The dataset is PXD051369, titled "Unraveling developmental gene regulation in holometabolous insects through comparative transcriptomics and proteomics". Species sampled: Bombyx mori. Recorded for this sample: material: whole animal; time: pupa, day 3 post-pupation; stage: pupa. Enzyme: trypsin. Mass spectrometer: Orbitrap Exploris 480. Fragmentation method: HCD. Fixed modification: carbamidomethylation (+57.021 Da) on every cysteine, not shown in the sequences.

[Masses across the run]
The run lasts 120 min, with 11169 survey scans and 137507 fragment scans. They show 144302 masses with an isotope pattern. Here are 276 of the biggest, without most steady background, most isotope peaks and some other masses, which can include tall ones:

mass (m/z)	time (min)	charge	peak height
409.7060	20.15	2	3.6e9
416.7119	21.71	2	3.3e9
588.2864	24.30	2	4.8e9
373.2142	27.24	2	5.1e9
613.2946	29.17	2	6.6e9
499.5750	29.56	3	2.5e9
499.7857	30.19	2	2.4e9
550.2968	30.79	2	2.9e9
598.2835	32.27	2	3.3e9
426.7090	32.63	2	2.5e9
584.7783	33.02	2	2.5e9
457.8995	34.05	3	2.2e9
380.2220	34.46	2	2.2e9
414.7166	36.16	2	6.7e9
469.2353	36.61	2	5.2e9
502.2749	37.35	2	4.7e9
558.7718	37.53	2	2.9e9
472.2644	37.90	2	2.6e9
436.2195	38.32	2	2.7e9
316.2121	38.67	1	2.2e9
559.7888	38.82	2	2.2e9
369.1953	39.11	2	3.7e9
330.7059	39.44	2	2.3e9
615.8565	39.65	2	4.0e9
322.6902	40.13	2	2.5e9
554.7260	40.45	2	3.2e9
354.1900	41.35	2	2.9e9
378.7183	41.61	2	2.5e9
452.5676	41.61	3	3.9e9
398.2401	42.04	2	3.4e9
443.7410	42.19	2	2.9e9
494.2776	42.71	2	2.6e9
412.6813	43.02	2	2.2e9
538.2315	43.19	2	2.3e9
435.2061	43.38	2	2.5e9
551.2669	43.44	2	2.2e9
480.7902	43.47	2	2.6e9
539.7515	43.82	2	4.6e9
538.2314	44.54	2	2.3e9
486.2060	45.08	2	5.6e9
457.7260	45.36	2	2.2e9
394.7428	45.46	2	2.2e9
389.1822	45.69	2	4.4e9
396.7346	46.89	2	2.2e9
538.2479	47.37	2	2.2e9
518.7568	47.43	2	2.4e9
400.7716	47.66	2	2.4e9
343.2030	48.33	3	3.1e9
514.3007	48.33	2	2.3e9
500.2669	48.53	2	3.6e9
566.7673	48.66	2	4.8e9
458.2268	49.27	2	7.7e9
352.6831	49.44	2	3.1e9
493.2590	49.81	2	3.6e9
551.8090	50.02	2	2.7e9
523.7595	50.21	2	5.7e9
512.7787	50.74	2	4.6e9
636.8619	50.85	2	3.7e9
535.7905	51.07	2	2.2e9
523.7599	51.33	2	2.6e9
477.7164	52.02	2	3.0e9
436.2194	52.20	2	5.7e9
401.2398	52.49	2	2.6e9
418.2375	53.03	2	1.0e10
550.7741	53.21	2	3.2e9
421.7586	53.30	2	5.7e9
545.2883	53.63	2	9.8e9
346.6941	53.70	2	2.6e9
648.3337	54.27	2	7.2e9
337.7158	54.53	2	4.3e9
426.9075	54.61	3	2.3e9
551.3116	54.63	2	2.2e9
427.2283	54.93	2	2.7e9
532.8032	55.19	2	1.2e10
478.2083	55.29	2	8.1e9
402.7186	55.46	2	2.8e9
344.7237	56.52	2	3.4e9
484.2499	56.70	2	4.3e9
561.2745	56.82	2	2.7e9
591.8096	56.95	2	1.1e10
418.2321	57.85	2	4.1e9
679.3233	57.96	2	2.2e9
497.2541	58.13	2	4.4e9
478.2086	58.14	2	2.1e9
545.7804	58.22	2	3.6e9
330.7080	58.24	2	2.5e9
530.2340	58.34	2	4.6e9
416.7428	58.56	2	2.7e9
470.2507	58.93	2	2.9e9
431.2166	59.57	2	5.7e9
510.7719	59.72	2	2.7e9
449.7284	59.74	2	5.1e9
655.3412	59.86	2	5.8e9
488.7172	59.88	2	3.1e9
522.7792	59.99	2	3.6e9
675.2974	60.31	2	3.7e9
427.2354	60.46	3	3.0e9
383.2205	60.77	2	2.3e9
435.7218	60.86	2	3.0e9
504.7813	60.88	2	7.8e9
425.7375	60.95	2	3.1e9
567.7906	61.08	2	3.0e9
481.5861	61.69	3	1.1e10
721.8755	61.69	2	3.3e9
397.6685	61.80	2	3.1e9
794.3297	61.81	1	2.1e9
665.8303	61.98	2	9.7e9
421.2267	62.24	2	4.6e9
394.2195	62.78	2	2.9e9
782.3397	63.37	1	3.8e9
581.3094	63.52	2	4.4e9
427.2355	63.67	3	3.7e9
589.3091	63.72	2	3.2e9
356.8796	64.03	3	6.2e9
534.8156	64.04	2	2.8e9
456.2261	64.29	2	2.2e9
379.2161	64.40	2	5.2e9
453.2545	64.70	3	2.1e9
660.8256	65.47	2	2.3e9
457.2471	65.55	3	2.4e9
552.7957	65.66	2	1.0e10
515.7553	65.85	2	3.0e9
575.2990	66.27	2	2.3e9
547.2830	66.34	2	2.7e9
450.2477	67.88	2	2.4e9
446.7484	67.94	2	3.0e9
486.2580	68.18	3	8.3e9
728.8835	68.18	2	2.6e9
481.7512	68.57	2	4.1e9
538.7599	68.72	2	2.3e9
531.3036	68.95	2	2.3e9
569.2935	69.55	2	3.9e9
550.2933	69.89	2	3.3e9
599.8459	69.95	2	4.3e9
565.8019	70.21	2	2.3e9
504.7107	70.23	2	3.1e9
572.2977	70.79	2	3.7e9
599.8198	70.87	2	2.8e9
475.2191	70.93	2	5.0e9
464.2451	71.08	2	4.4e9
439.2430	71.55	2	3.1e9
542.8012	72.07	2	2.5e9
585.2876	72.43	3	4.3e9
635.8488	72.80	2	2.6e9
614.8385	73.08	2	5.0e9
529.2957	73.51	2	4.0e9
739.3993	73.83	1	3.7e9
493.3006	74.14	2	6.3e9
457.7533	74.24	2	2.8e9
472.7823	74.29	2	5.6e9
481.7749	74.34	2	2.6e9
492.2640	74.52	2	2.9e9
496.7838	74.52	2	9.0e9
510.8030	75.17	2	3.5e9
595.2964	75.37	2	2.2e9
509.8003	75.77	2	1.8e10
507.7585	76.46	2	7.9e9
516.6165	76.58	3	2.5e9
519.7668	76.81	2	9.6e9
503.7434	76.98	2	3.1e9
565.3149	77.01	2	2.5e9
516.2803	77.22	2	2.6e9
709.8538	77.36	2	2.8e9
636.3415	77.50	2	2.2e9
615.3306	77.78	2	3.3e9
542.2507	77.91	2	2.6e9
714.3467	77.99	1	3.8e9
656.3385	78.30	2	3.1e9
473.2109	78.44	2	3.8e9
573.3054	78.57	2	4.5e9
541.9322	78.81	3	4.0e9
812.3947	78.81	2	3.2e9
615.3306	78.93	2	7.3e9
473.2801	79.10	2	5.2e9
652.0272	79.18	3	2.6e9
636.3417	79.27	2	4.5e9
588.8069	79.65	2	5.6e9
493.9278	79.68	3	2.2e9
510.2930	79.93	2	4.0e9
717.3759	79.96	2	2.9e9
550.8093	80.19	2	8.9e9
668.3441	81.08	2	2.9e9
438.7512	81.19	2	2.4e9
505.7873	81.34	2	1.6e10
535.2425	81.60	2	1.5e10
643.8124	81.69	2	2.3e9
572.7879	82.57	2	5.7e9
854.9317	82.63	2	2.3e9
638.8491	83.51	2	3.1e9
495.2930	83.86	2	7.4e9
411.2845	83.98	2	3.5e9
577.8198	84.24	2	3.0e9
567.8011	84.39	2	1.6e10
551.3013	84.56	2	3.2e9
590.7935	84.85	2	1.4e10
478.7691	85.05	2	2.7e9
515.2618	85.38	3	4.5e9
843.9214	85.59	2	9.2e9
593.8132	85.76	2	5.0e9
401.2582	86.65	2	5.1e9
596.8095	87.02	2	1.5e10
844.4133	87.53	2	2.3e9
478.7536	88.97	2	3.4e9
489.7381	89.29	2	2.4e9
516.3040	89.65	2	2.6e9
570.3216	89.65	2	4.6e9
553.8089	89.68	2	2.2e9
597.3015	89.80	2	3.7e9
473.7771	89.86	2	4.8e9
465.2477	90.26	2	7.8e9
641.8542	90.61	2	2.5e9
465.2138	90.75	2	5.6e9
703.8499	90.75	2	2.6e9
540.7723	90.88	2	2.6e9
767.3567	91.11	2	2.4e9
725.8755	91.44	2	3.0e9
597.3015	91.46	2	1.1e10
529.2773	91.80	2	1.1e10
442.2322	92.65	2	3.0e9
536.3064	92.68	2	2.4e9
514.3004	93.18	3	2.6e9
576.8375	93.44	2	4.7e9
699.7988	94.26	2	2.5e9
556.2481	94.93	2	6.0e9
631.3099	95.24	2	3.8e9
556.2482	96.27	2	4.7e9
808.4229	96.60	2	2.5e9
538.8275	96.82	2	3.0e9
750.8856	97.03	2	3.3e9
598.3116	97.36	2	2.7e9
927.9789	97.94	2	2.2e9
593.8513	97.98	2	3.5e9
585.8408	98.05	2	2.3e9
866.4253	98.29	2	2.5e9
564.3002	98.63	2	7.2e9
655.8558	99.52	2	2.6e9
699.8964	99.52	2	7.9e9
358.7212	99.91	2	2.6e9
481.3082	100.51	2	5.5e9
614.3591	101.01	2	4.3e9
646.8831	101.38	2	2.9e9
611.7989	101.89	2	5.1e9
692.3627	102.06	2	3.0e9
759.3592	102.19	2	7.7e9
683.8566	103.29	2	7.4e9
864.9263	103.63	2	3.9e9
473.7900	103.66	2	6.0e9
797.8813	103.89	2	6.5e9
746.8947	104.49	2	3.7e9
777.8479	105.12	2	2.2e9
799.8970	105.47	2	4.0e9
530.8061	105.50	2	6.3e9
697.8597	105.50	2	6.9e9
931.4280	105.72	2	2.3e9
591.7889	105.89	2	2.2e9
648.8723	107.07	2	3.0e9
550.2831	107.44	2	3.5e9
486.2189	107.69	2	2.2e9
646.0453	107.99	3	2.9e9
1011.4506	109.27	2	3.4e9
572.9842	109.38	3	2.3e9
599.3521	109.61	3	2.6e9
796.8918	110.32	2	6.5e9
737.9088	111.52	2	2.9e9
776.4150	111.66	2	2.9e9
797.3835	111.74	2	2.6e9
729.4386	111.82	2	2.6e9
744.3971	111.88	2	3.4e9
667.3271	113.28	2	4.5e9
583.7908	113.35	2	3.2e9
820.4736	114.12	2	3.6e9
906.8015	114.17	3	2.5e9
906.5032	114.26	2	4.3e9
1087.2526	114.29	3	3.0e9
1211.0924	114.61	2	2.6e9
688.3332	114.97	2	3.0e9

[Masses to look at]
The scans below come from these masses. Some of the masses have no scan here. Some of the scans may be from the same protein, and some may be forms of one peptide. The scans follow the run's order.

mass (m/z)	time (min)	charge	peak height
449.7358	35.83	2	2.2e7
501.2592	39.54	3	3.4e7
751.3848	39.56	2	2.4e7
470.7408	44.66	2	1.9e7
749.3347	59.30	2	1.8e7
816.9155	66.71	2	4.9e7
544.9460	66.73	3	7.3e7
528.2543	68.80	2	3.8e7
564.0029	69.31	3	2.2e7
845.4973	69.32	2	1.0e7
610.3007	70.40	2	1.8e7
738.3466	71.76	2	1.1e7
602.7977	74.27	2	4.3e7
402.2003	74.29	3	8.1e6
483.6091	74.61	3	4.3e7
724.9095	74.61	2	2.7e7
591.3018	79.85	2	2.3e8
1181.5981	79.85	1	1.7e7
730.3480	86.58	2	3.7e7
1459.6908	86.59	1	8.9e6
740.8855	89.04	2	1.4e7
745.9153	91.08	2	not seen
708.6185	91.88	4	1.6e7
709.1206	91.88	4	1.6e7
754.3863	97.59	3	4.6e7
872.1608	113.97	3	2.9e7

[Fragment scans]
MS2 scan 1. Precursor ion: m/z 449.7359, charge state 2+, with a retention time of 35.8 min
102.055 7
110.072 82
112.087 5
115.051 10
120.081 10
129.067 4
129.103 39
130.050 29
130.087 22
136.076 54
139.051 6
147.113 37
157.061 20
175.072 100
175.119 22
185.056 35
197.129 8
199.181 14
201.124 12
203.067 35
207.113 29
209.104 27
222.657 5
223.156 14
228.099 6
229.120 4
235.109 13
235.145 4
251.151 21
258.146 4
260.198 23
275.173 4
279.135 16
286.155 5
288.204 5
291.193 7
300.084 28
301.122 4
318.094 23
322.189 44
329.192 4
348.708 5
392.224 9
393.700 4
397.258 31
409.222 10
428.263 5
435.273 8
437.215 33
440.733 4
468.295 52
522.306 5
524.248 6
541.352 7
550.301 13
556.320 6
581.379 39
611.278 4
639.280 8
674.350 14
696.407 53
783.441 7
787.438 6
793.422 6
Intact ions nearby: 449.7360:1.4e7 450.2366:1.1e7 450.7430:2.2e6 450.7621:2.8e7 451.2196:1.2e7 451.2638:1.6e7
Interpreted peaks: 147.113: y1 +K, 260.198: y2 +I, 397.258: y3 +H, 468.295: y4 +A, 581.379: y5 +L, 291.193: y5²⁺, 696.407: y6 +D, 348.708: y6²⁺, 783.441: y7 +S, 392.224: y7²⁺, 203.067: b2 +DS, 318.094: b3 +D, 639.280: b6 +LAH, 129.103: y1-H2O, 130.087: y1-NH3, 185.056: b2-H2O, 300.084: b3-H2O, 175.072: a2, 611.278: a6, 440.733: precursor-H2O²⁺, 201.124: internal-DL-CO, 209.104: internal-AH, 223.156: internal-HI-CO, 229.120: internal-DL, 251.151: internal-HI, 322.189: internal-LAH, 435.273: internal-LAHI, 437.215: internal-DLAH, 110.072: H immonium
Putative IDs:
1. DSDLAHIK: 0.99

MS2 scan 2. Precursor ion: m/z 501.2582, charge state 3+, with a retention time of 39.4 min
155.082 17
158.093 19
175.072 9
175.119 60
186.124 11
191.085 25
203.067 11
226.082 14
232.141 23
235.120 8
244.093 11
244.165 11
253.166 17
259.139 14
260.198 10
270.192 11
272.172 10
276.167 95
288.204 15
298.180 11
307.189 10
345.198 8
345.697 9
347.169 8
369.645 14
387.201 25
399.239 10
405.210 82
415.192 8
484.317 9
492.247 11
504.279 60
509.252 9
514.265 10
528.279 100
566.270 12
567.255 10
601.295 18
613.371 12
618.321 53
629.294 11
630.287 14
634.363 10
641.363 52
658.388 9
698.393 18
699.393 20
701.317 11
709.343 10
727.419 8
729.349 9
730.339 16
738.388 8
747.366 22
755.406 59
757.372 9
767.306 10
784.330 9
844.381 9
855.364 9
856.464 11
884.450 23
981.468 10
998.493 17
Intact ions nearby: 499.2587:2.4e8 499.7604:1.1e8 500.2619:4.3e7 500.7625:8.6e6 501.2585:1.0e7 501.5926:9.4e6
Interpreted peaks: 175.119: y1 +R, 276.167: y2 +T, 405.210: y3 +E, 504.279: y4 +V, 618.321: y5 +N, 747.366: y6 +E, 270.192: b2 +IR, 399.239: b3 +E, 528.279: b4 +E, 641.363: b5 +L, 755.406: b6 +N, 884.450: b7 +E, 998.493: b8 +N, 158.093: y1-NH3, 259.139: y2-NH3, 387.201: y3-H2O, 601.295: y5-NH3, 729.349: y6-H2O, 730.339: y6-NH3, 844.381: y7-NH3, 253.166: b2-NH3, 981.468: b8-NH3, 613.371: a5, 226.082: internal-NE-H2O, 244.093: internal-NE, 415.192: internal-REE
Putative IDs:
1. IREELNENVETR: 0.99

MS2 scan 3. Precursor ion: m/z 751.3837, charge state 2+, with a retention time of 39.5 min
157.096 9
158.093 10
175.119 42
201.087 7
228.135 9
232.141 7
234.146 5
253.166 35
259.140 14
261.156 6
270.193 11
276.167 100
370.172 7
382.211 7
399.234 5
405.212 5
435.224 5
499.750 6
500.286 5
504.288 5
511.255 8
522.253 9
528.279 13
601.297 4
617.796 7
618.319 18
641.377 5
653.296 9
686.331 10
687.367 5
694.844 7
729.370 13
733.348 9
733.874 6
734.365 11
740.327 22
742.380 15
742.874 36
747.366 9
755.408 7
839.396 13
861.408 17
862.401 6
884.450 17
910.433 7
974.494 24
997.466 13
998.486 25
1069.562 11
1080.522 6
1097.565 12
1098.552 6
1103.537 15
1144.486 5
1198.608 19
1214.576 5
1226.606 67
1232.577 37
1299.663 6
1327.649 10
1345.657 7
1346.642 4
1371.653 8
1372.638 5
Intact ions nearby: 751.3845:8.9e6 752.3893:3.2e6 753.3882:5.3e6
The same neutral mass as scan 2, at another charge and at about the same time. The peaks in common include that scan's b6, b7, b8, y1, y2, y3, y5 and y6.
Interpreted peaks: 175.119: y1 +R, 276.167: y2 +T, 405.212: y3 +E, 618.319: y5 +NV, 747.366: y6 +E, 861.408: y7 +N, 974.494: y8 +L, 1103.537: y9 +E, 1232.577: y10 +E, 694.844: y11²⁺ +R, 270.193: b2 +IR, 399.234: b3 +E, 528.279: b4 +E, 755.408: b6 +LN, 884.450: b7 +E, 998.486: b8 +N, 499.750: b8²⁺, 1097.565: b9 +V, 1226.606: b10 +E, 1327.649: b11 +T, 158.093: y1-NH3, 259.140: y2-NH3, 601.297: y5-NH3, 1214.576: y10-H2O, 1371.653: y11-NH3, 686.331: y11-NH3²⁺, 253.166: b2-NH3, 382.211: b3-NH3, 511.255: b4-NH3, 500.286: a4, 1069.562: a9, 1198.608: a10, 1299.663: a11, 742.380: precursor-H2O²⁺, 742.874: precursor-NH3²⁺, 228.135: internal-LN
Putative IDs:
1. IREELNENVETR: 0.99

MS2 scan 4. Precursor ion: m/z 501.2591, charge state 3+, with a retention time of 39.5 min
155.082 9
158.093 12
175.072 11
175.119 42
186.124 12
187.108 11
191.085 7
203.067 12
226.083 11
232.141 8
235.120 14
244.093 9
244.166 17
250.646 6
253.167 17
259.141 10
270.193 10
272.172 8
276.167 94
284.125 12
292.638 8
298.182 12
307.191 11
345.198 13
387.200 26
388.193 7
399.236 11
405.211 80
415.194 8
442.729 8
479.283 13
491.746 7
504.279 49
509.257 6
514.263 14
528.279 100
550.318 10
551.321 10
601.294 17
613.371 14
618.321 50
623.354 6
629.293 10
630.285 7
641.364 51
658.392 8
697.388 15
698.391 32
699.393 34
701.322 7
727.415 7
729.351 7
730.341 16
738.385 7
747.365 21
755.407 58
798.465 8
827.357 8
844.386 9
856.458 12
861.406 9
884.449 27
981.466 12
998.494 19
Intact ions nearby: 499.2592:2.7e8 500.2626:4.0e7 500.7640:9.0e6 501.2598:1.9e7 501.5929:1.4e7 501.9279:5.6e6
Same neutral mass as scan 3, at another charge and at about the same time. Shared peaks include scan 3's b7, b8, y1, y2, y3, y5, y6 and y7.
Interpreted peaks: 175.119: y1 +R, 276.167: y2 +T, 405.211: y3 +E, 504.279: y4 +V, 618.321: y5 +N, 747.365: y6 +E, 861.406: y7 +N, 270.193: b2 +IR, 399.236: b3 +E, 528.279: b4 +E, 641.364: b5 +L, 755.407: b6 +N, 884.449: b7 +E, 442.729: b7²⁺, 998.494: b8 +N, 158.093: y1-NH3, 259.141: y2-NH3, 387.200: y3-H2O, 601.294: y5-NH3, 729.351: y6-H2O, 730.341: y6-NH3, 844.386: y7-NH3, 253.167: b2-NH3, 623.354: b5-H2O, 738.385: b6-NH3, 981.466: b8-NH3, 613.371: a5, 727.415: a6, 856.458: a7, 226.083: internal-NE-H2O, 244.093: internal-NE, 415.194: internal-REE
Putative IDs:
1. IREELNENVETR: 0.99

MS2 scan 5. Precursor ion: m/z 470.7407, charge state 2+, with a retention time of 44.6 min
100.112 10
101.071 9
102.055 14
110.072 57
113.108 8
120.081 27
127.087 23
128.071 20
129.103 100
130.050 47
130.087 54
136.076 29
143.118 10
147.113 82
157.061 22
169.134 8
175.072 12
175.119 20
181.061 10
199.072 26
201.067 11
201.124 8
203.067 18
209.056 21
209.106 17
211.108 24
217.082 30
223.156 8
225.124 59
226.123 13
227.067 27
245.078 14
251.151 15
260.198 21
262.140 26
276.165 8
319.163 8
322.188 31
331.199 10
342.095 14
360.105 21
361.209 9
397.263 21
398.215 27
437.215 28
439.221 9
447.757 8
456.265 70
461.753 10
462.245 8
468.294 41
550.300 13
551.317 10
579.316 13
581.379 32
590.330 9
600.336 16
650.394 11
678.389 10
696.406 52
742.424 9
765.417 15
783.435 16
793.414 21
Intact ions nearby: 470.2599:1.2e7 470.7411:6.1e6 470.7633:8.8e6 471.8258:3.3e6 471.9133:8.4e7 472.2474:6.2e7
Against scan 1, the neutral mass is about 42.01 Da heavier. The peaks in common include that scan's y1, y2, y4, y5, y6 and y7. Shifted by that mass: scan 1's b2 to 245.078, b3 to 360.105.
Interpreted peaks: 147.113: y1 +K, 260.198: y2 +I, 468.294: y4 +AH, 581.379: y5 +L, 696.406: y6 +D, 783.435: y7 +S, 245.078: b2 +(ac)-DS, 360.105: b3 +D, 129.103: y1-H2O, 130.087: y1-NH3, 678.389: y6-H2O, 227.067: b2-H2O, 342.095: b3-H2O, 130.050: a1, 217.082: a2, 322.188: internal-LAH, 437.215: internal-DLAH, 110.072: H immonium
Putative IDs:
1. (ac)-DSDLAHIK: 0.85
2. something unlisted: 0.15

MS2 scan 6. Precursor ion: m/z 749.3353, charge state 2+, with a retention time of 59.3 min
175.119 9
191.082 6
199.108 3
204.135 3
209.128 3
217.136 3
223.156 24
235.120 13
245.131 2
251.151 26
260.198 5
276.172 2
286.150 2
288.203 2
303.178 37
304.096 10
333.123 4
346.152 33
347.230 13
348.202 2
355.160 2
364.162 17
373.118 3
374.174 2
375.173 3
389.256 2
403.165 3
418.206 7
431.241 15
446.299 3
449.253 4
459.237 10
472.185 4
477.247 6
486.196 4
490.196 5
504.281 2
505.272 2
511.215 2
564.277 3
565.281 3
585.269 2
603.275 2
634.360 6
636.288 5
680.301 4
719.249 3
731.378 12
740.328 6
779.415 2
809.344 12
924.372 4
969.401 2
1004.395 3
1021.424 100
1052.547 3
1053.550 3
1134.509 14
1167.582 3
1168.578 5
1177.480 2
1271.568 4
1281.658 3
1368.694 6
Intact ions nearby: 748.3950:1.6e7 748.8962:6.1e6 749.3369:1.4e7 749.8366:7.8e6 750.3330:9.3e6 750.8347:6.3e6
Interpreted peaks: 175.119: y1 +R, 303.178: y2 +Q, 418.206: y3 +D, 680.301: y5 +FD, 809.344: y6 +E, 924.372: y7 +D, 1021.424: y8 +P, 511.215: y8²⁺, 1134.509: y9 +L, 1271.568: y10 +H, 636.288: y10²⁺, 364.162: b3 +EPH, 477.247: b4 +L, 286.150: y2-NH3, 1004.395: y8-NH3, 346.152: b3-H2O, 459.237: b4-H2O, 1177.480: b10-H2O, 199.108: a2, 449.253: a4, 740.328: precursor-H2O²⁺, 223.156: internal-HL-CO, 235.120: internal-PH, 251.151: internal-HL, 348.202: internal-PHL, 719.249: internal-PDEFDD
Putative IDs:
1. EPHLPDEFDDQR: 0.99

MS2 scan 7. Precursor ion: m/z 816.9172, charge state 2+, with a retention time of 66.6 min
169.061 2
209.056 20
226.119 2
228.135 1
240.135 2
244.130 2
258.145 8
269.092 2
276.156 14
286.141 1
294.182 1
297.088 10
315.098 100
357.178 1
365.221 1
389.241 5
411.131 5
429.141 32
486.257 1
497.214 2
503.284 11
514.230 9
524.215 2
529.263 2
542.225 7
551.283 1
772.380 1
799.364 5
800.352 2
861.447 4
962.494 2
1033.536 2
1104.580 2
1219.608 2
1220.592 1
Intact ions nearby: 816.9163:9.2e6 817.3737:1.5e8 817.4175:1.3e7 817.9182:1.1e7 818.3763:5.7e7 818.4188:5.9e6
Interpreted peaks: 294.182: y2 +FK, 365.221: y3 +A, 551.283: y5 +AD, 861.447: y8 +PNV, 962.494: y9 +T, 1033.536: y10 +A, 1104.580: y11 +A, 1219.608: y12 +D, 286.141: b3 +GLD, 529.263: b5 +KD, 772.380: b8 +AAT, 258.145: a3
Putative IDs:
1. GLDKDAATPNVADAFK: 0.90

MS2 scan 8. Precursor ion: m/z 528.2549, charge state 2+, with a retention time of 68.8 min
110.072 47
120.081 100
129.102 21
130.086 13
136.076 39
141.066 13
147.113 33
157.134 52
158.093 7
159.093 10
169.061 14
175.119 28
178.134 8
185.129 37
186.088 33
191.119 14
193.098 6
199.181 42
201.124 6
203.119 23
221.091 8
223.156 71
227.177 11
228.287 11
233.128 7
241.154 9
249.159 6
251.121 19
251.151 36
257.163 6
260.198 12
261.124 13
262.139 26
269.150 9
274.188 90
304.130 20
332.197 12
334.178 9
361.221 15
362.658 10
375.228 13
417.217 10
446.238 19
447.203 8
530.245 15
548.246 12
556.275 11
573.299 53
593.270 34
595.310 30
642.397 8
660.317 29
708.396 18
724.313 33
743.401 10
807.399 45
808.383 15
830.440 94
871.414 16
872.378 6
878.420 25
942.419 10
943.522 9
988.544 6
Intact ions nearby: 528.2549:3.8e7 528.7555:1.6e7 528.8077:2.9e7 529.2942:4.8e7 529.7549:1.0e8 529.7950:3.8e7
Interpreted peaks: 175.119: y1 +R, 274.188: y2 +V, 446.238: y4 +GD, 593.270: y5 +M(ox), 724.313: y6 +M, 362.658: y6²⁺, 942.419: y8 +AF, 185.129: b2 +LA, 332.197: b3 +F, 158.093: y1-NH3, 257.163: y2-NH3, 660.317: y6-CH4SO, 878.420: y8-CH4SO, 157.134: a2, 120.081: F immonium
Putative IDs:
1. LAFMM(ox)GDVR: 0.98
Further peaks fit a co-eluting peptide: ILSGIPDSVR, 2+, precursor 528.81. Ions: 227.177: b2, 361.221: y3, 573.299: y5, 743.401: y7, 830.440: y8, 943.522: y9

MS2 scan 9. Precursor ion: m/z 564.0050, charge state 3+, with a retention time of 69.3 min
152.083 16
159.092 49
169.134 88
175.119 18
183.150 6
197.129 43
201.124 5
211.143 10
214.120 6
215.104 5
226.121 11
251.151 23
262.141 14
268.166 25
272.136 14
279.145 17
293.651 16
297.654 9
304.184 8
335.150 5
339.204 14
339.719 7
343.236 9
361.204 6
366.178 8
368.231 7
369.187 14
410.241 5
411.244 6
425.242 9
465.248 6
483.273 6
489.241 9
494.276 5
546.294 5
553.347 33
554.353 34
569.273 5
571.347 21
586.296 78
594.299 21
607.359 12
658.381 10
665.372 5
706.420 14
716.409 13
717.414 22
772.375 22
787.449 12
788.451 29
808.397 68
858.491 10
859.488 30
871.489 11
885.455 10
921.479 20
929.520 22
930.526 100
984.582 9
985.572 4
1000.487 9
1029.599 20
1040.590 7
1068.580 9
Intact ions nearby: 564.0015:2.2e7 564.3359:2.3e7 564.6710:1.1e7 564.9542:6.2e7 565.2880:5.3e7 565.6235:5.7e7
Interpreted peaks: 262.141: y2 +DK, 361.204: y3 +V, 571.347: y5 +PL, 658.381: y6 +S, 871.489: y8 +NV, 984.582: y9 +I, 607.359: b5, 304.184: b5²⁺, 706.420: b6 +V, 716.409: y13-NH3²⁺, 343.236: a3
Putative IDs:
1. LKEVHVINVSPLVDK: 0.90
Further peaks fit a co-eluting peptide: RDPPQVDIWPQGER, 3+, precursor 564.95. Ions: 175.119: y1, 272.136: b2, 369.187: b3, 489.241: y4, 586.296: y5, 594.299: b5, 772.375: y6, 808.397: b7, 921.479: b8, 1000.487: y8

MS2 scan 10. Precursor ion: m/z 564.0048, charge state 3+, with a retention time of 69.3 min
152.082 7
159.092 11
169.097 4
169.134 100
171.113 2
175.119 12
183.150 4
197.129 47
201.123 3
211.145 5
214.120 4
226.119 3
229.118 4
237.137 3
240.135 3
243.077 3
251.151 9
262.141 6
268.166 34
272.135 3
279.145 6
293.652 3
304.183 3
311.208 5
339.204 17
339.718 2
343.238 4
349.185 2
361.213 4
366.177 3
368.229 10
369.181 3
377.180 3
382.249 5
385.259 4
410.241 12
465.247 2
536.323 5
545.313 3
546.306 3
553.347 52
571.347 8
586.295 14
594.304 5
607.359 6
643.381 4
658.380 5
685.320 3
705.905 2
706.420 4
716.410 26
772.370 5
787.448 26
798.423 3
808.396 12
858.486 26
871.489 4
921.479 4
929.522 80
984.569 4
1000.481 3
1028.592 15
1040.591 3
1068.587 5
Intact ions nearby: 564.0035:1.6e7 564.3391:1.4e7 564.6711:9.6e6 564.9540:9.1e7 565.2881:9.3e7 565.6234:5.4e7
Same precursor as scan 9 and at about the same time. The peaks in common include scan 9's b5²⁺, b6, y2, y3, y5, y6, y8 and y9.
Interpreted peaks: 262.141: y2 +DK, 361.213: y3 +V, 571.347: y5 +PL, 658.380: y6 +S, 871.489: y8 +NV, 984.569: y9 +I, 607.359: b5, 304.183: b5²⁺, 706.420: b6 +V, 343.238: a3
Putative IDs:
1. LKEVHVINVSPLVDK: 0.90
Further peaks fit a co-eluting peptide: RDPPQVDIWPQGER, 3+, precursor 564.95. Ions: 175.119: y1, 272.135: b2, 586.295: y5, 594.304: b5, 808.396: b7, 921.479: b8, 1000.481: y8

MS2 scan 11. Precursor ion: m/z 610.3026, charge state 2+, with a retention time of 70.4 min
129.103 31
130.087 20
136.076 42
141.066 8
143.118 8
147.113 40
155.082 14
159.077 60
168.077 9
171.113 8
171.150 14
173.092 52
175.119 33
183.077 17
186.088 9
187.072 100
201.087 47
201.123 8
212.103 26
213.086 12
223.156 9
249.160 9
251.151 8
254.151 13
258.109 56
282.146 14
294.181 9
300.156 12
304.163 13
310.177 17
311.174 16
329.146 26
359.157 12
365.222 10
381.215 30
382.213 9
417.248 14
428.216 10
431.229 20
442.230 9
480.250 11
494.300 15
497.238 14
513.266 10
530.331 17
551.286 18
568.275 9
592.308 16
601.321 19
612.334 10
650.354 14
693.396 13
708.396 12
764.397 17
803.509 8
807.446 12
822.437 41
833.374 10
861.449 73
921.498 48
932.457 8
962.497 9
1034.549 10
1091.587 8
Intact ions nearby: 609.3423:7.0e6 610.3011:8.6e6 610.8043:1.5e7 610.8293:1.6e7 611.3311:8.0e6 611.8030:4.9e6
Compared with scan 7, the neutral mass is about 413.23 Da lighter. Recurring here: that scan's y2, y3, y5, y8 and y9. Shifted by that mass: scan 7's b8 to 359.157 (b4 here).
Interpreted peaks: 147.113: y1 +K, 294.181: y2 +F, 365.222: y3 +A, 480.250: y4 +D, 551.286: y5 +A, 650.354: y6 +V, 764.397: y7 +N, 861.449: y8 +P, 431.229: y8²⁺, 962.497: y9 +T, 187.072: b2 +DA, 258.109: b3 +A, 359.157: b4 +T, 129.103: y1-H2O, 130.087: y1-NH3, 159.077: a2, 311.174: internal-PNV, 497.238: internal-PNVAD, 568.275: internal-PNVADA
Putative IDs:
1. DAATPNVADAFK: 0.99
Further peaks fit a co-eluting peptide: EAVVNDVIAYK, 2+, precursor 610.83. Ions: 201.087: b2, 300.156: b3, 310.177: y2, 381.215: y3, 494.300: y4, 513.266: b5, 708.396: y6, 822.437: y7

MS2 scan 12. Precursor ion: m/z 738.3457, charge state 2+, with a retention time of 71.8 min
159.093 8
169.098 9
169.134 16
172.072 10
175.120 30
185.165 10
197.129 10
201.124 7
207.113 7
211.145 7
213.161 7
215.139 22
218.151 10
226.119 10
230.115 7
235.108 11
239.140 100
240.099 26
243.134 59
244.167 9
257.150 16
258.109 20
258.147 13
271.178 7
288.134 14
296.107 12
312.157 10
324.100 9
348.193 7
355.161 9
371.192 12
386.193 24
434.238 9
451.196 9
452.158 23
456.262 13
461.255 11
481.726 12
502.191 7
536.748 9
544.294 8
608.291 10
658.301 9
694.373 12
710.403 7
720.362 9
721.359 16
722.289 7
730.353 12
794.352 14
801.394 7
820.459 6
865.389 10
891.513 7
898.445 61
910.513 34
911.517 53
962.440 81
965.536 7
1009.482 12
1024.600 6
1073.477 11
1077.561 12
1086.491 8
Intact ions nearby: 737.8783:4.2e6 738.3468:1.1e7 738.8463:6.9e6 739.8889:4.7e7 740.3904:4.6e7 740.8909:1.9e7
Interpreted peaks: 461.255: y3 +WQK, 608.291: y4 +M(ox), 794.352: y6 +GE, 865.389: y7 +A, 962.440: y8 +P, 481.726: y8²⁺, 257.150: b2 +(ac)-TL, 386.193: b3 +E, 258.147: y2-NH3, 730.353: y6-CH4SO, 801.394: y7-CH4SO, 898.445: y8-CH4SO, 1073.477: y9-NH3, 536.748: y9-H2O²⁺, 658.301: y11-NH3²⁺, 239.140: b2-H2O, 721.359: b7-H2O, 226.119: internal-PAG, 240.099: internal-AGE-H2O, 258.109: internal-AGE, 355.161: internal-EQP, 371.192: internal-LEQ, 159.093: W immonium
Putative IDs:
1. (ac)-TLEQPAGEM(ox)WQK: 0.99

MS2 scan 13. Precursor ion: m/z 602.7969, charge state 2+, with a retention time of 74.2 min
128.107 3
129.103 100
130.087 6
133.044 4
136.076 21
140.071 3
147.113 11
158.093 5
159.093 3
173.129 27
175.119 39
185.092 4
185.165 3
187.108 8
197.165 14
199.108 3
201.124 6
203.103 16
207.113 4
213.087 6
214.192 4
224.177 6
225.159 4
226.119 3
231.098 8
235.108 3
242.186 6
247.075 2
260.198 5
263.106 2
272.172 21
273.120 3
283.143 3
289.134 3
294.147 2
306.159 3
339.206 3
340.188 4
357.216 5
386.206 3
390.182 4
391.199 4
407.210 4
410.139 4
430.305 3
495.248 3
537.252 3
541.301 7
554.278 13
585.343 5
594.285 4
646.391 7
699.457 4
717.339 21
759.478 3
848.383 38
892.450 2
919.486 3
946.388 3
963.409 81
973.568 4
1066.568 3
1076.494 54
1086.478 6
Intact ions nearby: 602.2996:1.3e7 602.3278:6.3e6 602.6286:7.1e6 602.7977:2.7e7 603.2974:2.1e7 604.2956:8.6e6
Interpreted peaks: 175.119: y1 +R, 306.159: y2 +M, 407.210: y3 +T, 554.278: y4 +F, 717.339: y5 +Y, 848.383: y6 +M, 963.409: y7 +D, 1076.494: y8 +L, 242.186: b2 +KL, 357.216: b3 +D, 158.093: y1-NH3, 289.134: y2-NH3, 390.182: y3-NH3, 537.252: y4-NH3, 946.388: y7-NH3, 224.177: b2-H2O, 225.159: b2-NH3, 339.206: b3-H2O, 340.188: b3-NH3, 214.192: a2, 594.285: precursor-NH3²⁺, 247.075: internal-DM, 410.139: internal-DMY, 136.076: Y immonium
Putative IDs:
1. KLDMYFTMR: 0.99

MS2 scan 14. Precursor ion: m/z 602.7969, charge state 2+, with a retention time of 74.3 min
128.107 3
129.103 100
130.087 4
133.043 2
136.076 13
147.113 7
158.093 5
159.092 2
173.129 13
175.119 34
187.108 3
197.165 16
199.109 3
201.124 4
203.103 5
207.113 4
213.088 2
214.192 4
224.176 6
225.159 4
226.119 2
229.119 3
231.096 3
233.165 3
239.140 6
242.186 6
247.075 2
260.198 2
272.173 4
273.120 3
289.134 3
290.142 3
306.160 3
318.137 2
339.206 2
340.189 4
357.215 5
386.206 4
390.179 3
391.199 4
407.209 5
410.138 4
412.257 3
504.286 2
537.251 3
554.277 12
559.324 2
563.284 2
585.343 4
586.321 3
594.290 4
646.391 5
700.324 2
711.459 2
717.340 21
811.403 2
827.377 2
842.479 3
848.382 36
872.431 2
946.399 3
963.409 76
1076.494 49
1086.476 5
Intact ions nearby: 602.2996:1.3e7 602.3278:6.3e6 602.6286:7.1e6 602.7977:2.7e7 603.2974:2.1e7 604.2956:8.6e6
Same precursor as scan 13 and at about the same time. Recurring here: scan 13's y1, y2, y3, y4, y5, y6, y7 and y8.
Interpreted peaks: 175.119: y1 +R, 306.160: y2 +M, 407.209: y3 +T, 554.277: y4 +F, 717.340: y5 +Y, 848.382: y6 +M, 963.409: y7 +D, 1076.494: y8 +L, 242.186: b2 +KL, 357.215: b3 +D, 158.093: y1-NH3, 289.134: y2-NH3, 390.179: y3-NH3, 537.251: y4-NH3, 224.176: b2-H2O, 225.159: b2-NH3, 339.206: b3-H2O, 340.189: b3-NH3, 214.192: a2, 594.290: precursor-NH3²⁺, 201.124: internal-LD-CO, 229.119: internal-LD, 247.075: internal-DM, 410.138: internal-DMY, 136.076: Y immonium
Putative IDs:
1. KLDMYFTMR: 0.99

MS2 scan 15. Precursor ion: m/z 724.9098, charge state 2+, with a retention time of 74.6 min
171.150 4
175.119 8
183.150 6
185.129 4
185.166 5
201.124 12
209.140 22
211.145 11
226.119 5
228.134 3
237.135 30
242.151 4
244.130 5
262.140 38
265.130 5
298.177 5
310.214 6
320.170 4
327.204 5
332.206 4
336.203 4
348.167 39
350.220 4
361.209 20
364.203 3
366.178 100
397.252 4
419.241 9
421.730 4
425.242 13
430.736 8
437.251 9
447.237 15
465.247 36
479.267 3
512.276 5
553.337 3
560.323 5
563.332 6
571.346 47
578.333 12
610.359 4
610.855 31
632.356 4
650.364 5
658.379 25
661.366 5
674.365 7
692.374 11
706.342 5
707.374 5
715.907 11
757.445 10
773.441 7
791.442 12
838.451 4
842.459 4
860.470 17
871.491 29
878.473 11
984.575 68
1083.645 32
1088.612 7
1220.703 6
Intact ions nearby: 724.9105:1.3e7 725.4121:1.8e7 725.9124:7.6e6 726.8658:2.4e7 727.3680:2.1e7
Relative to scan 10, the neutral mass is about 241.19 Da lighter. The peaks in common include scan 10's y2, y3, y5, y6, y8 and y9. Shifted by that mass: that scan's b5 to 366.178 (b3 here).
Interpreted peaks: 262.140: y2 +DK, 361.209: y3 +V, 571.346: y5 +PL, 658.379: y6 +S, 757.445: y7 +V, 871.491: y8 +N, 984.575: y9 +I, 1083.645: y10 +V, 1220.703: y11 +H, 610.855: y11²⁺, 366.178: b3 +EVH, 465.247: b4 +V, 578.333: b5 +I, 692.374: b6 +N, 791.442: b7 +V, 878.473: b8 +S, 1088.612: b10 +PL, 244.130: y2-H2O, 553.337: y5-H2O, 348.167: b3-H2O, 447.237: b4-H2O, 560.323: b5-H2O, 674.365: b6-H2O, 860.470: b8-H2O, 430.736: b8-H2O²⁺, 479.267: b9-H2O²⁺, 201.124: a2, 437.251: a4, 715.907: precursor-H2O²⁺, 183.150: internal-PL-CO, 209.140: internal-VH-CO, 211.145: internal-PL, 228.134: internal-IN, 237.135: internal-VH, 298.177: internal-SPL, 310.214: internal-PLV, 327.204: internal-VIN, 336.203: internal-VHV, 350.220: internal-HVI, 425.242: internal-PLVD
Putative IDs:
1. EVHVINVSPLVDK: 0.99

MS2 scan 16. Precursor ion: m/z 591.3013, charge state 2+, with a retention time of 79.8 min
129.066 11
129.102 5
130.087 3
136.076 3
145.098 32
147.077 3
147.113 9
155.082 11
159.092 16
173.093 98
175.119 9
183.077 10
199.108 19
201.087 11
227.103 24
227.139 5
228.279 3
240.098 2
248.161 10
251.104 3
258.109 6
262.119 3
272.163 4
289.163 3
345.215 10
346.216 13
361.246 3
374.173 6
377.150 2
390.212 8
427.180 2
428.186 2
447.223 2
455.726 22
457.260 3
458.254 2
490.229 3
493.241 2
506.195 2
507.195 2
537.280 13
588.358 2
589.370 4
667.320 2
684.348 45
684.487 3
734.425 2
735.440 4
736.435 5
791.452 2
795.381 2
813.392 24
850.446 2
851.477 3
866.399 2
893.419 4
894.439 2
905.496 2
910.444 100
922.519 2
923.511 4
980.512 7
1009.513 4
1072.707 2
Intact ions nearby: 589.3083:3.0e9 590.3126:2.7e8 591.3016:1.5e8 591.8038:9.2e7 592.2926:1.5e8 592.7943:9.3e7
Interpreted peaks: 175.119: y1 +R, 289.163: y2 +N, 390.212: y3 +T, 537.280: y4 +F, 684.348: y5 +F, 813.392: y6 +E, 910.444: y7 +P, 455.726: y7²⁺, 1009.513: y8 +V, 173.093: b2 +TA, 272.163: b3 +V, 667.320: y5-NH3, 795.381: y6-H2O, 893.419: y7-NH3, 155.082: b2-H2O, 145.098: a2, 199.108: internal-PE-CO, 227.103: internal-PE, 374.173: internal-PEF
Putative IDs:
1. TAVPEFFTNR: 0.99

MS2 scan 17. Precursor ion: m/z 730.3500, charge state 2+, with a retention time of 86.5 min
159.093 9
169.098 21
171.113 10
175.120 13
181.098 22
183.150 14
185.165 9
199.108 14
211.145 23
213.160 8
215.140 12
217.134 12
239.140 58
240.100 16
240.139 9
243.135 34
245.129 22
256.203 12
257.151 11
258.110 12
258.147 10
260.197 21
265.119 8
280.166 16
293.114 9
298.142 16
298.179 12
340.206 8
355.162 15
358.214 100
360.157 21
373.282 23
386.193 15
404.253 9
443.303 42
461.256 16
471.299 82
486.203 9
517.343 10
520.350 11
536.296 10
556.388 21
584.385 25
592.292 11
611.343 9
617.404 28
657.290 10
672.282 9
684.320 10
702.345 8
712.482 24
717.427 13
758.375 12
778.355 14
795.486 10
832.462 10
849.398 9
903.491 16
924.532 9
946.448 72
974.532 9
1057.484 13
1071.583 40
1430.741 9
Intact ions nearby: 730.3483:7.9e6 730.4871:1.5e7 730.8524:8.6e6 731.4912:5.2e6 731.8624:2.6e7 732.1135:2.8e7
Against scan 12, this peptide measures about 15.99 Da lighter. Recurring here: scan 12's b2, b3 and y3. Moved by the same mass: scan 12's y4 to 592.292, y6 to 778.355, y7 to 849.398, y8 to 946.448.
Interpreted peaks: 461.256: y3 +WQK, 592.292: y4 +M, 778.355: y6 +GE, 849.398: y7 +A, 946.448: y8 +P, 257.151: b2 +(ac)-TL, 386.193: b3 +E, 258.147: y2-NH3, 1057.484: y9-NH3, 239.140: b2-H2O, 159.093: W immonium
Putative IDs:
1. (ac)-TLEQPAGEMWQK: 0.99

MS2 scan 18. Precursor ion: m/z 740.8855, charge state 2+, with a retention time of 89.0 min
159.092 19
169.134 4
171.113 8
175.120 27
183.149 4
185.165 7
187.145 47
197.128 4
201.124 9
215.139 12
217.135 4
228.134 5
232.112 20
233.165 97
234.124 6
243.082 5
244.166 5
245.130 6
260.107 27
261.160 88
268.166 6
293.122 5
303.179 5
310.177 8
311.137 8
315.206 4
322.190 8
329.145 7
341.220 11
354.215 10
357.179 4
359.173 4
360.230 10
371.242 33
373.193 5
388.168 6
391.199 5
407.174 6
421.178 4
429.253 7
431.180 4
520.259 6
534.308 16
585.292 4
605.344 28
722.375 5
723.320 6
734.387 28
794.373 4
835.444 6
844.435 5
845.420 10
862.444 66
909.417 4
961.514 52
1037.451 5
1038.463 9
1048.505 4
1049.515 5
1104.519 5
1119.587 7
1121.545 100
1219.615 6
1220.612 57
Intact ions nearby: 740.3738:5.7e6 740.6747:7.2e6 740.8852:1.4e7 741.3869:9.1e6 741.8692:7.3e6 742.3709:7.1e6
Interpreted peaks: 175.120: y1 +R, 371.242: y3 +PV, 534.308: y4 +Y, 605.344: y5 +A, 734.387: y6 +E, 862.444: y7 +Q, 961.514: y8 +V, 1121.545: y9 +C, 1220.612: y10 +V, 261.160: b2 +FL, 360.230: b3 +V, 520.259: b4 +C, 354.215: y3-NH3, 844.435: y7-H2O, 845.420: y7-NH3, 1104.519: y9-NH3, 233.165: a2, 169.134: internal-PV-CO, 197.128: internal-PV, 228.134: internal-VQ, 232.112: internal-VC-CO, 260.107: internal-VC, 311.137: internal-QEA-H2O, 329.145: internal-QEA, 357.179: internal-VQE, 373.193: internal-LVC, 388.168: internal-CVQ
Putative IDs:
1. FLVCVQEAYPVR: 0.99

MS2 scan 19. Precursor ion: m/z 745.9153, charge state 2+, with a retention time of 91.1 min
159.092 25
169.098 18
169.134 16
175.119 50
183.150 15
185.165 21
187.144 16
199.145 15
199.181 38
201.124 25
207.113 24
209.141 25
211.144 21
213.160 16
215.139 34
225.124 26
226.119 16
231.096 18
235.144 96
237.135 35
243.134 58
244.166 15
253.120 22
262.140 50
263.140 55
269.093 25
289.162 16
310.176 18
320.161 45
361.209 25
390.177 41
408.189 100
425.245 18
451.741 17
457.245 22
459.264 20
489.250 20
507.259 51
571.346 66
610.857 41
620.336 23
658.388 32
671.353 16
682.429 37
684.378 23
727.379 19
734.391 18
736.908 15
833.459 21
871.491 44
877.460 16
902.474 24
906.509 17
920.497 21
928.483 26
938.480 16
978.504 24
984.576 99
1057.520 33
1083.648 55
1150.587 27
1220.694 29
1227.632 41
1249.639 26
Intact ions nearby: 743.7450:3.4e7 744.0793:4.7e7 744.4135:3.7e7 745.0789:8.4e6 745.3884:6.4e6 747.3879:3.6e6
Relative to scan 15, the neutral mass is about 42.01 Da heavier. The peaks in common include scan 15's y3, y5, y6, y8, y9, y10, y11 and y11²⁺. Moved by the same mass: that scan's b3 to 408.189, b4 to 507.259, b5 to 620.336, b6 to 734.391, b7 to 833.459.
Interpreted peaks: 262.140: y2 +DK, 361.209: y3 +V, 571.346: y5 +PL, 658.388: y6 +S, 871.491: y8 +NV, 984.576: y9 +I, 1083.648: y10 +V, 1220.694: y11 +H, 610.857: y11²⁺, 408.189: b3 +(ac)-EVH, 507.259: b4 +V, 620.336: b5 +I, 734.391: b6 +N, 833.459: b7 +V, 920.497: b8 +S, 253.120: b2-H2O, 390.177: b3-H2O, 489.250: b4-H2O, 902.474: b8-H2O, 451.741: b8-H2O²⁺, 243.134: a2, 736.908: precursor-H2O²⁺, 183.150: internal-PL-CO, 185.165: internal-VI-CO, 209.141: internal-VH-CO, 211.144: internal-PL, 213.160: internal-VI, 237.135: internal-VH
Putative IDs:
1. (ac)-EVHVINVSPLVDK: 0.55
2. something unlisted: 0.45

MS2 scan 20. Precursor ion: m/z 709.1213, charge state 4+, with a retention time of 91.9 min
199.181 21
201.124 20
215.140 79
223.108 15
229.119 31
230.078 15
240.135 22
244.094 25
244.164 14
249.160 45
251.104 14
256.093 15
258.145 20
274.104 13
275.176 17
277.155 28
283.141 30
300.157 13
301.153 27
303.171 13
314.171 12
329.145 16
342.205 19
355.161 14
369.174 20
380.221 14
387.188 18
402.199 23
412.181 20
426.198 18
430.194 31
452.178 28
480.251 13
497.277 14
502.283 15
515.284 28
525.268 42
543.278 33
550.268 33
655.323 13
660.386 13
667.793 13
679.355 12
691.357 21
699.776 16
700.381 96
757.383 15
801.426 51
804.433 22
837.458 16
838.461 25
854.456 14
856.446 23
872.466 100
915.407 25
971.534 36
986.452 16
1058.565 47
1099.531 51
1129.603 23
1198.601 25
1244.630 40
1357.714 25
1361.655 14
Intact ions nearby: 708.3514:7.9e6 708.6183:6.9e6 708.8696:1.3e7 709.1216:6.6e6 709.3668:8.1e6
Interpreted peaks: 502.283: y4, 700.381: y6 +PT, 801.426: y7 +T, 872.466: y8 +A, 971.534: y9 +V, 1058.565: y10 +S, 1129.603: y11 +A, 1244.630: y12 +D, 1357.714: y13 +L, 679.355: y13²⁺, 314.171: b3 +LAE, 757.383: b7, 856.446: b8 +V, 1099.531: b11 +AGD, 550.268: b11²⁺, 1198.601: b12 +V, 1361.655: b13 +Y, 201.124: y2-NH3, 854.456: y8-H2O, 277.155: b5-H2O²⁺, 229.119: internal-LD, 240.135: internal-EK-H2O, 244.094: internal-AGD, 256.093: internal-DAS-H2O, 258.145: internal-EK, 274.104: internal-DAS, 300.157: internal-LDA, 342.205: internal-ILD, 387.188: internal-EEK
Putative IDs:
1. LAEEKEGVAGDVYILDASVATPTHFAK with an M+2 precursor: 0.99

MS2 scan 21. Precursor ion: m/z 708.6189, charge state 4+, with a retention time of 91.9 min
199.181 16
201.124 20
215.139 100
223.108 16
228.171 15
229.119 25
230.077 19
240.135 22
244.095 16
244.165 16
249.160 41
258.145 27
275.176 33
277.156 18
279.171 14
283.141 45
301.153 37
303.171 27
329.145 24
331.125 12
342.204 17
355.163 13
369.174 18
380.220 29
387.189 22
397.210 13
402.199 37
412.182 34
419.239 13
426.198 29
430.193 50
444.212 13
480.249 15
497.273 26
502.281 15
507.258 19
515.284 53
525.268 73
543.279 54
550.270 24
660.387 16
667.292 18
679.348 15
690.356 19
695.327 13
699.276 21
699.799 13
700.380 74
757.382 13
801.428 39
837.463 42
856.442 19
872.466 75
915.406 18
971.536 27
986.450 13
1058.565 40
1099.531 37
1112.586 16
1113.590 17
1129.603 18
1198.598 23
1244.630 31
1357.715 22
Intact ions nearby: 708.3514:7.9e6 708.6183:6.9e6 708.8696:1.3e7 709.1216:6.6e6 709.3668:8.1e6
Interpreted peaks: 502.281: y4, 700.380: y6 +PT, 801.428: y7 +T, 872.466: y8 +A, 971.536: y9 +V, 1058.565: y10 +S, 1129.603: y11 +A, 1244.630: y12 +D, 1357.715: y13 +L, 757.382: b7, 856.442: b8 +V, 1099.531: b11 +AGD, 550.270: b11²⁺, 1198.598: b12 +V, 201.124: y2-NH3, 1112.586: y11-NH3, 277.156: b5-H2O²⁺, 240.135: internal-ASV-H2O, 244.095: internal-AGD, 258.145: internal-ASV, 342.204: internal-ILD, 387.189: internal-EEK, 444.212: internal-EKEG, 1113.590: y11-NH3 iso1
Putative IDs:
1. LAEEKEGVAGDVYILDASVATPTHFAK: 0.99

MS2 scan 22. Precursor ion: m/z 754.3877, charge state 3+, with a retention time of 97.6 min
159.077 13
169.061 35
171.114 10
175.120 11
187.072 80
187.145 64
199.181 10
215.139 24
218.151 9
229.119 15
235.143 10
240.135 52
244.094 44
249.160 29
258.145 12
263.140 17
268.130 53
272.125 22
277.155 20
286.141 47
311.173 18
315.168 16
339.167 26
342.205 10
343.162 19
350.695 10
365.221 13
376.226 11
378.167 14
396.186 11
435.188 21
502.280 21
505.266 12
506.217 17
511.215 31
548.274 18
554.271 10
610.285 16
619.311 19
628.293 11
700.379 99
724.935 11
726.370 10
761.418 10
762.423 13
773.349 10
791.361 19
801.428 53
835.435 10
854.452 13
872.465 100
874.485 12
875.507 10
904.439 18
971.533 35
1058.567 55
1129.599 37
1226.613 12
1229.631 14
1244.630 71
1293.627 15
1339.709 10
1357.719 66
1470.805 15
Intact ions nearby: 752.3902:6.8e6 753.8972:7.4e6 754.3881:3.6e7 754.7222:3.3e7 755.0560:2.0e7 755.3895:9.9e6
Against scan 21, this peptide measures about 570.31 Da lighter. The peaks in common include that scan's y6, y7, y8, y9, y10, y11, y12 and y13. Moved by the same mass: that scan's b7 to 187.072 (b2 here), b8 to 286.141 (b3 here), b12 to 628.293 (b7 here).
Interpreted peaks: 218.151: y2 +AK, 365.221: y3 +F, 502.280: y4 +H, 700.379: y6 +PT, 350.695: y6²⁺, 801.428: y7 +T, 872.465: y8 +A, 971.533: y9 +V, 1058.567: y10 +S, 1129.599: y11 +A, 1244.630: y12 +D, 1357.719: y13 +L, 1470.805: y14 +I, 187.072: b2 +EG, 286.141: b3 +V, 628.293: b7, 791.361: b8 +Y, 904.439: b9 +I, 854.452: y8-H2O, 1226.613: y12-H2O, 1339.709: y13-H2O, 169.061: b2-H2O, 268.130: b3-H2O, 339.167: b4-H2O, 396.186: b5-H2O, 511.215: b6-H2O, 610.285: b7-H2O, 773.349: b8-H2O, 159.077: a2, 258.145: a3, 171.114: internal-VA, 229.119: internal-LD, 235.143: internal-VY-CO, 244.094: internal-AGD, 249.160: internal-YI-CO, 263.140: internal-VY, 272.125: internal-GDV, 277.155: internal-YI, 342.205: internal-ILD, 343.162: internal-VAGD, 376.226: internal-VYI, 378.167: internal-DVY, 435.188: internal-GDVY, 505.266: internal-YILD, 554.271: internal-PTHFA
Putative IDs:
1. EGVAGDVYILDASVATPTHFAK: 0.99

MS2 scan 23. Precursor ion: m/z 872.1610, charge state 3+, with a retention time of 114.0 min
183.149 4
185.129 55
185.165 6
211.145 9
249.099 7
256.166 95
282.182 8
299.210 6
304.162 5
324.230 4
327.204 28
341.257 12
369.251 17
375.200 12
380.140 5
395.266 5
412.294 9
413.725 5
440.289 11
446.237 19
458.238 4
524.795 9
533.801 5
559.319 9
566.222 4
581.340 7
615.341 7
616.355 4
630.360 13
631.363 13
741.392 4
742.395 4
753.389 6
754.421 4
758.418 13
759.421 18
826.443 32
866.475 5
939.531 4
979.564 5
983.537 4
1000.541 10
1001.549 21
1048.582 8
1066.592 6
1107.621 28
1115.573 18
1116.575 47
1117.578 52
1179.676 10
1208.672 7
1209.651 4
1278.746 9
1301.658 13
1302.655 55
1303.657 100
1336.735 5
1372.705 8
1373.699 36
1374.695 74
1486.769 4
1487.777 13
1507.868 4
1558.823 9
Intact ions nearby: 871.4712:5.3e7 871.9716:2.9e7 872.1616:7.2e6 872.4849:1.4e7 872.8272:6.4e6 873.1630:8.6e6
Interpreted peaks: 458.238: y4, 826.443: y8, 413.725: y8²⁺, 939.531: y9 +L, 1107.621: y11 +PA, 1208.672: y12 +T, 1336.735: y13 +Q, 753.389: b6, 866.475: b7 +I, 979.564: b8 +L, 1066.592: b9 +S, 533.801: b9²⁺, 1179.676: b10 +L, 1278.746: b11 +V, 1507.868: b13 +QT, 754.421: b13²⁺, 304.162: b5-NH3²⁺, 1048.582: b9-H2O, 524.795: b9-H2O²⁺, 581.340: b10-H2O²⁺, 631.363: b11-NH3²⁺
Putative IDs:
1. RPELQEILSLVQTPALPGITPEGR: 0.90
Further peaks fit a co-eluting peptide: ALALAWDELQALAAER, 2+, precursor 870.97. Ions: 185.129: b2, 256.166: b3, 369.251: b4, 375.200: y3, 440.289: b5, 446.237: y4, 559.319: y5, 630.360: y6, 741.392: b7, 758.418: y7, 1000.541: y9, 1115.573: y10, 1301.658: y11

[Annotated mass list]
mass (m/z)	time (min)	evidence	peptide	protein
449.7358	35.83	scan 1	DSDLAHIK	CRAL-TRIO domain-containing protein (A0A8R2AJ51)
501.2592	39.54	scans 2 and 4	IREELNENVETR	CRAL-TRIO domain-containing protein (A0A8R2AJ51)
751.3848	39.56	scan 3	IREELNENVETR	CRAL-TRIO domain-containing protein (A0A8R2AJ51)
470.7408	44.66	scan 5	(ac)-DSDLAHIK	CRAL-TRIO domain-containing protein (A0A8R2AJ51)
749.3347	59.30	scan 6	EPHLPDEFDDQR	CRAL-TRIO domain-containing protein (A0A8R2AJ51)
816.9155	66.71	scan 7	GLDKDAATPNVADAFK	CRAL-TRIO domain-containing protein (A0A8R2AJ51)
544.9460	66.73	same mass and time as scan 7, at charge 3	GLDKDAATPNVADAFK	CRAL-TRIO domain-containing protein (A0A8R2AJ51)
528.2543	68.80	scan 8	LAFMM(ox)GDVR	CRAL-TRIO domain-containing protein (A0A8R2AJ51)
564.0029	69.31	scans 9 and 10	LKEVHVINVSPLVDK	CRAL-TRIO domain-containing protein (A0A8R2AJ51)
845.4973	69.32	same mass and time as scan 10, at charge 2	LKEVHVINVSPLVDK	CRAL-TRIO domain-containing protein (A0A8R2AJ51)
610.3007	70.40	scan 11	DAATPNVADAFK	CRAL-TRIO domain-containing protein (A0A8R2AJ51)
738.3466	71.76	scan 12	(ac)-TLEQPAGEM(ox)WQK	CRAL-TRIO domain-containing protein (A0A8R2AJ51)
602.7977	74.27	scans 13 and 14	KLDMYFTMR	CRAL-TRIO domain-containing protein (A0A8R2AJ51)
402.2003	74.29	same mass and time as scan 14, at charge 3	KLDMYFTMR	CRAL-TRIO domain-containing protein (A0A8R2AJ51)
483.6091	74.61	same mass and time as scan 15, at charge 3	EVHVINVSPLVDK	CRAL-TRIO domain-containing protein (A0A8R2AJ51)
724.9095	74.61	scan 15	EVHVINVSPLVDK	CRAL-TRIO domain-containing protein (A0A8R2AJ51)
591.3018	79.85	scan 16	TAVPEFFTNR	CRAL-TRIO domain-containing protein (A0A8R2AJ51)
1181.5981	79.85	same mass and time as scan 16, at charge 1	TAVPEFFTNR	CRAL-TRIO domain-containing protein (A0A8R2AJ51)
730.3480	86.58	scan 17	(ac)-TLEQPAGEMWQK	CRAL-TRIO domain-containing protein (A0A8R2AJ51)
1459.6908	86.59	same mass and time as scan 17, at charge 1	(ac)-TLEQPAGEMWQK	CRAL-TRIO domain-containing protein (A0A8R2AJ51)
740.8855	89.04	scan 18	FLVCVQEAYPVR	CRAL-TRIO domain-containing protein (A0A8R2AJ51)
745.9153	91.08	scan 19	(ac)-EVHVINVSPLVDK (uncertain)	CRAL-TRIO domain-containing protein (A0A8R2AJ51), if the peptide is right
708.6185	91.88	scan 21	LAEEKEGVAGDVYILDASVATPTHFAK	CRAL-TRIO domain-containing protein (A0A8R2AJ51)
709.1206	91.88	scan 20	LAEEKEGVAGDVYILDASVATPTHFAK with an M+2 precursor	CRAL-TRIO domain-containing protein (A0A8R2AJ51)
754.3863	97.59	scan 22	EGVAGDVYILDASVATPTHFAK	CRAL-TRIO domain-containing protein (A0A8R2AJ51)
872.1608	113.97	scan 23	RPELQEILSLVQTPALPGITPEGR	CRAL-TRIO domain-containing protein (A0A8R2AJ51)

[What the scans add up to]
- Scans 1, 2, 3, 4, 5, 6, 7, 8, 9, 10, 11, 12, 13, 14, 15, 16, 17, 18, 20, 21, 22 and 23: 15 peptides of CRAL-TRIO domain-containing protein (A0A8R2AJ51). These scans cover residues 2-33, 39-50, 68-86, 90-113, 120-171 and 180-206 of its 306 residues. Scan 19 may belong here too.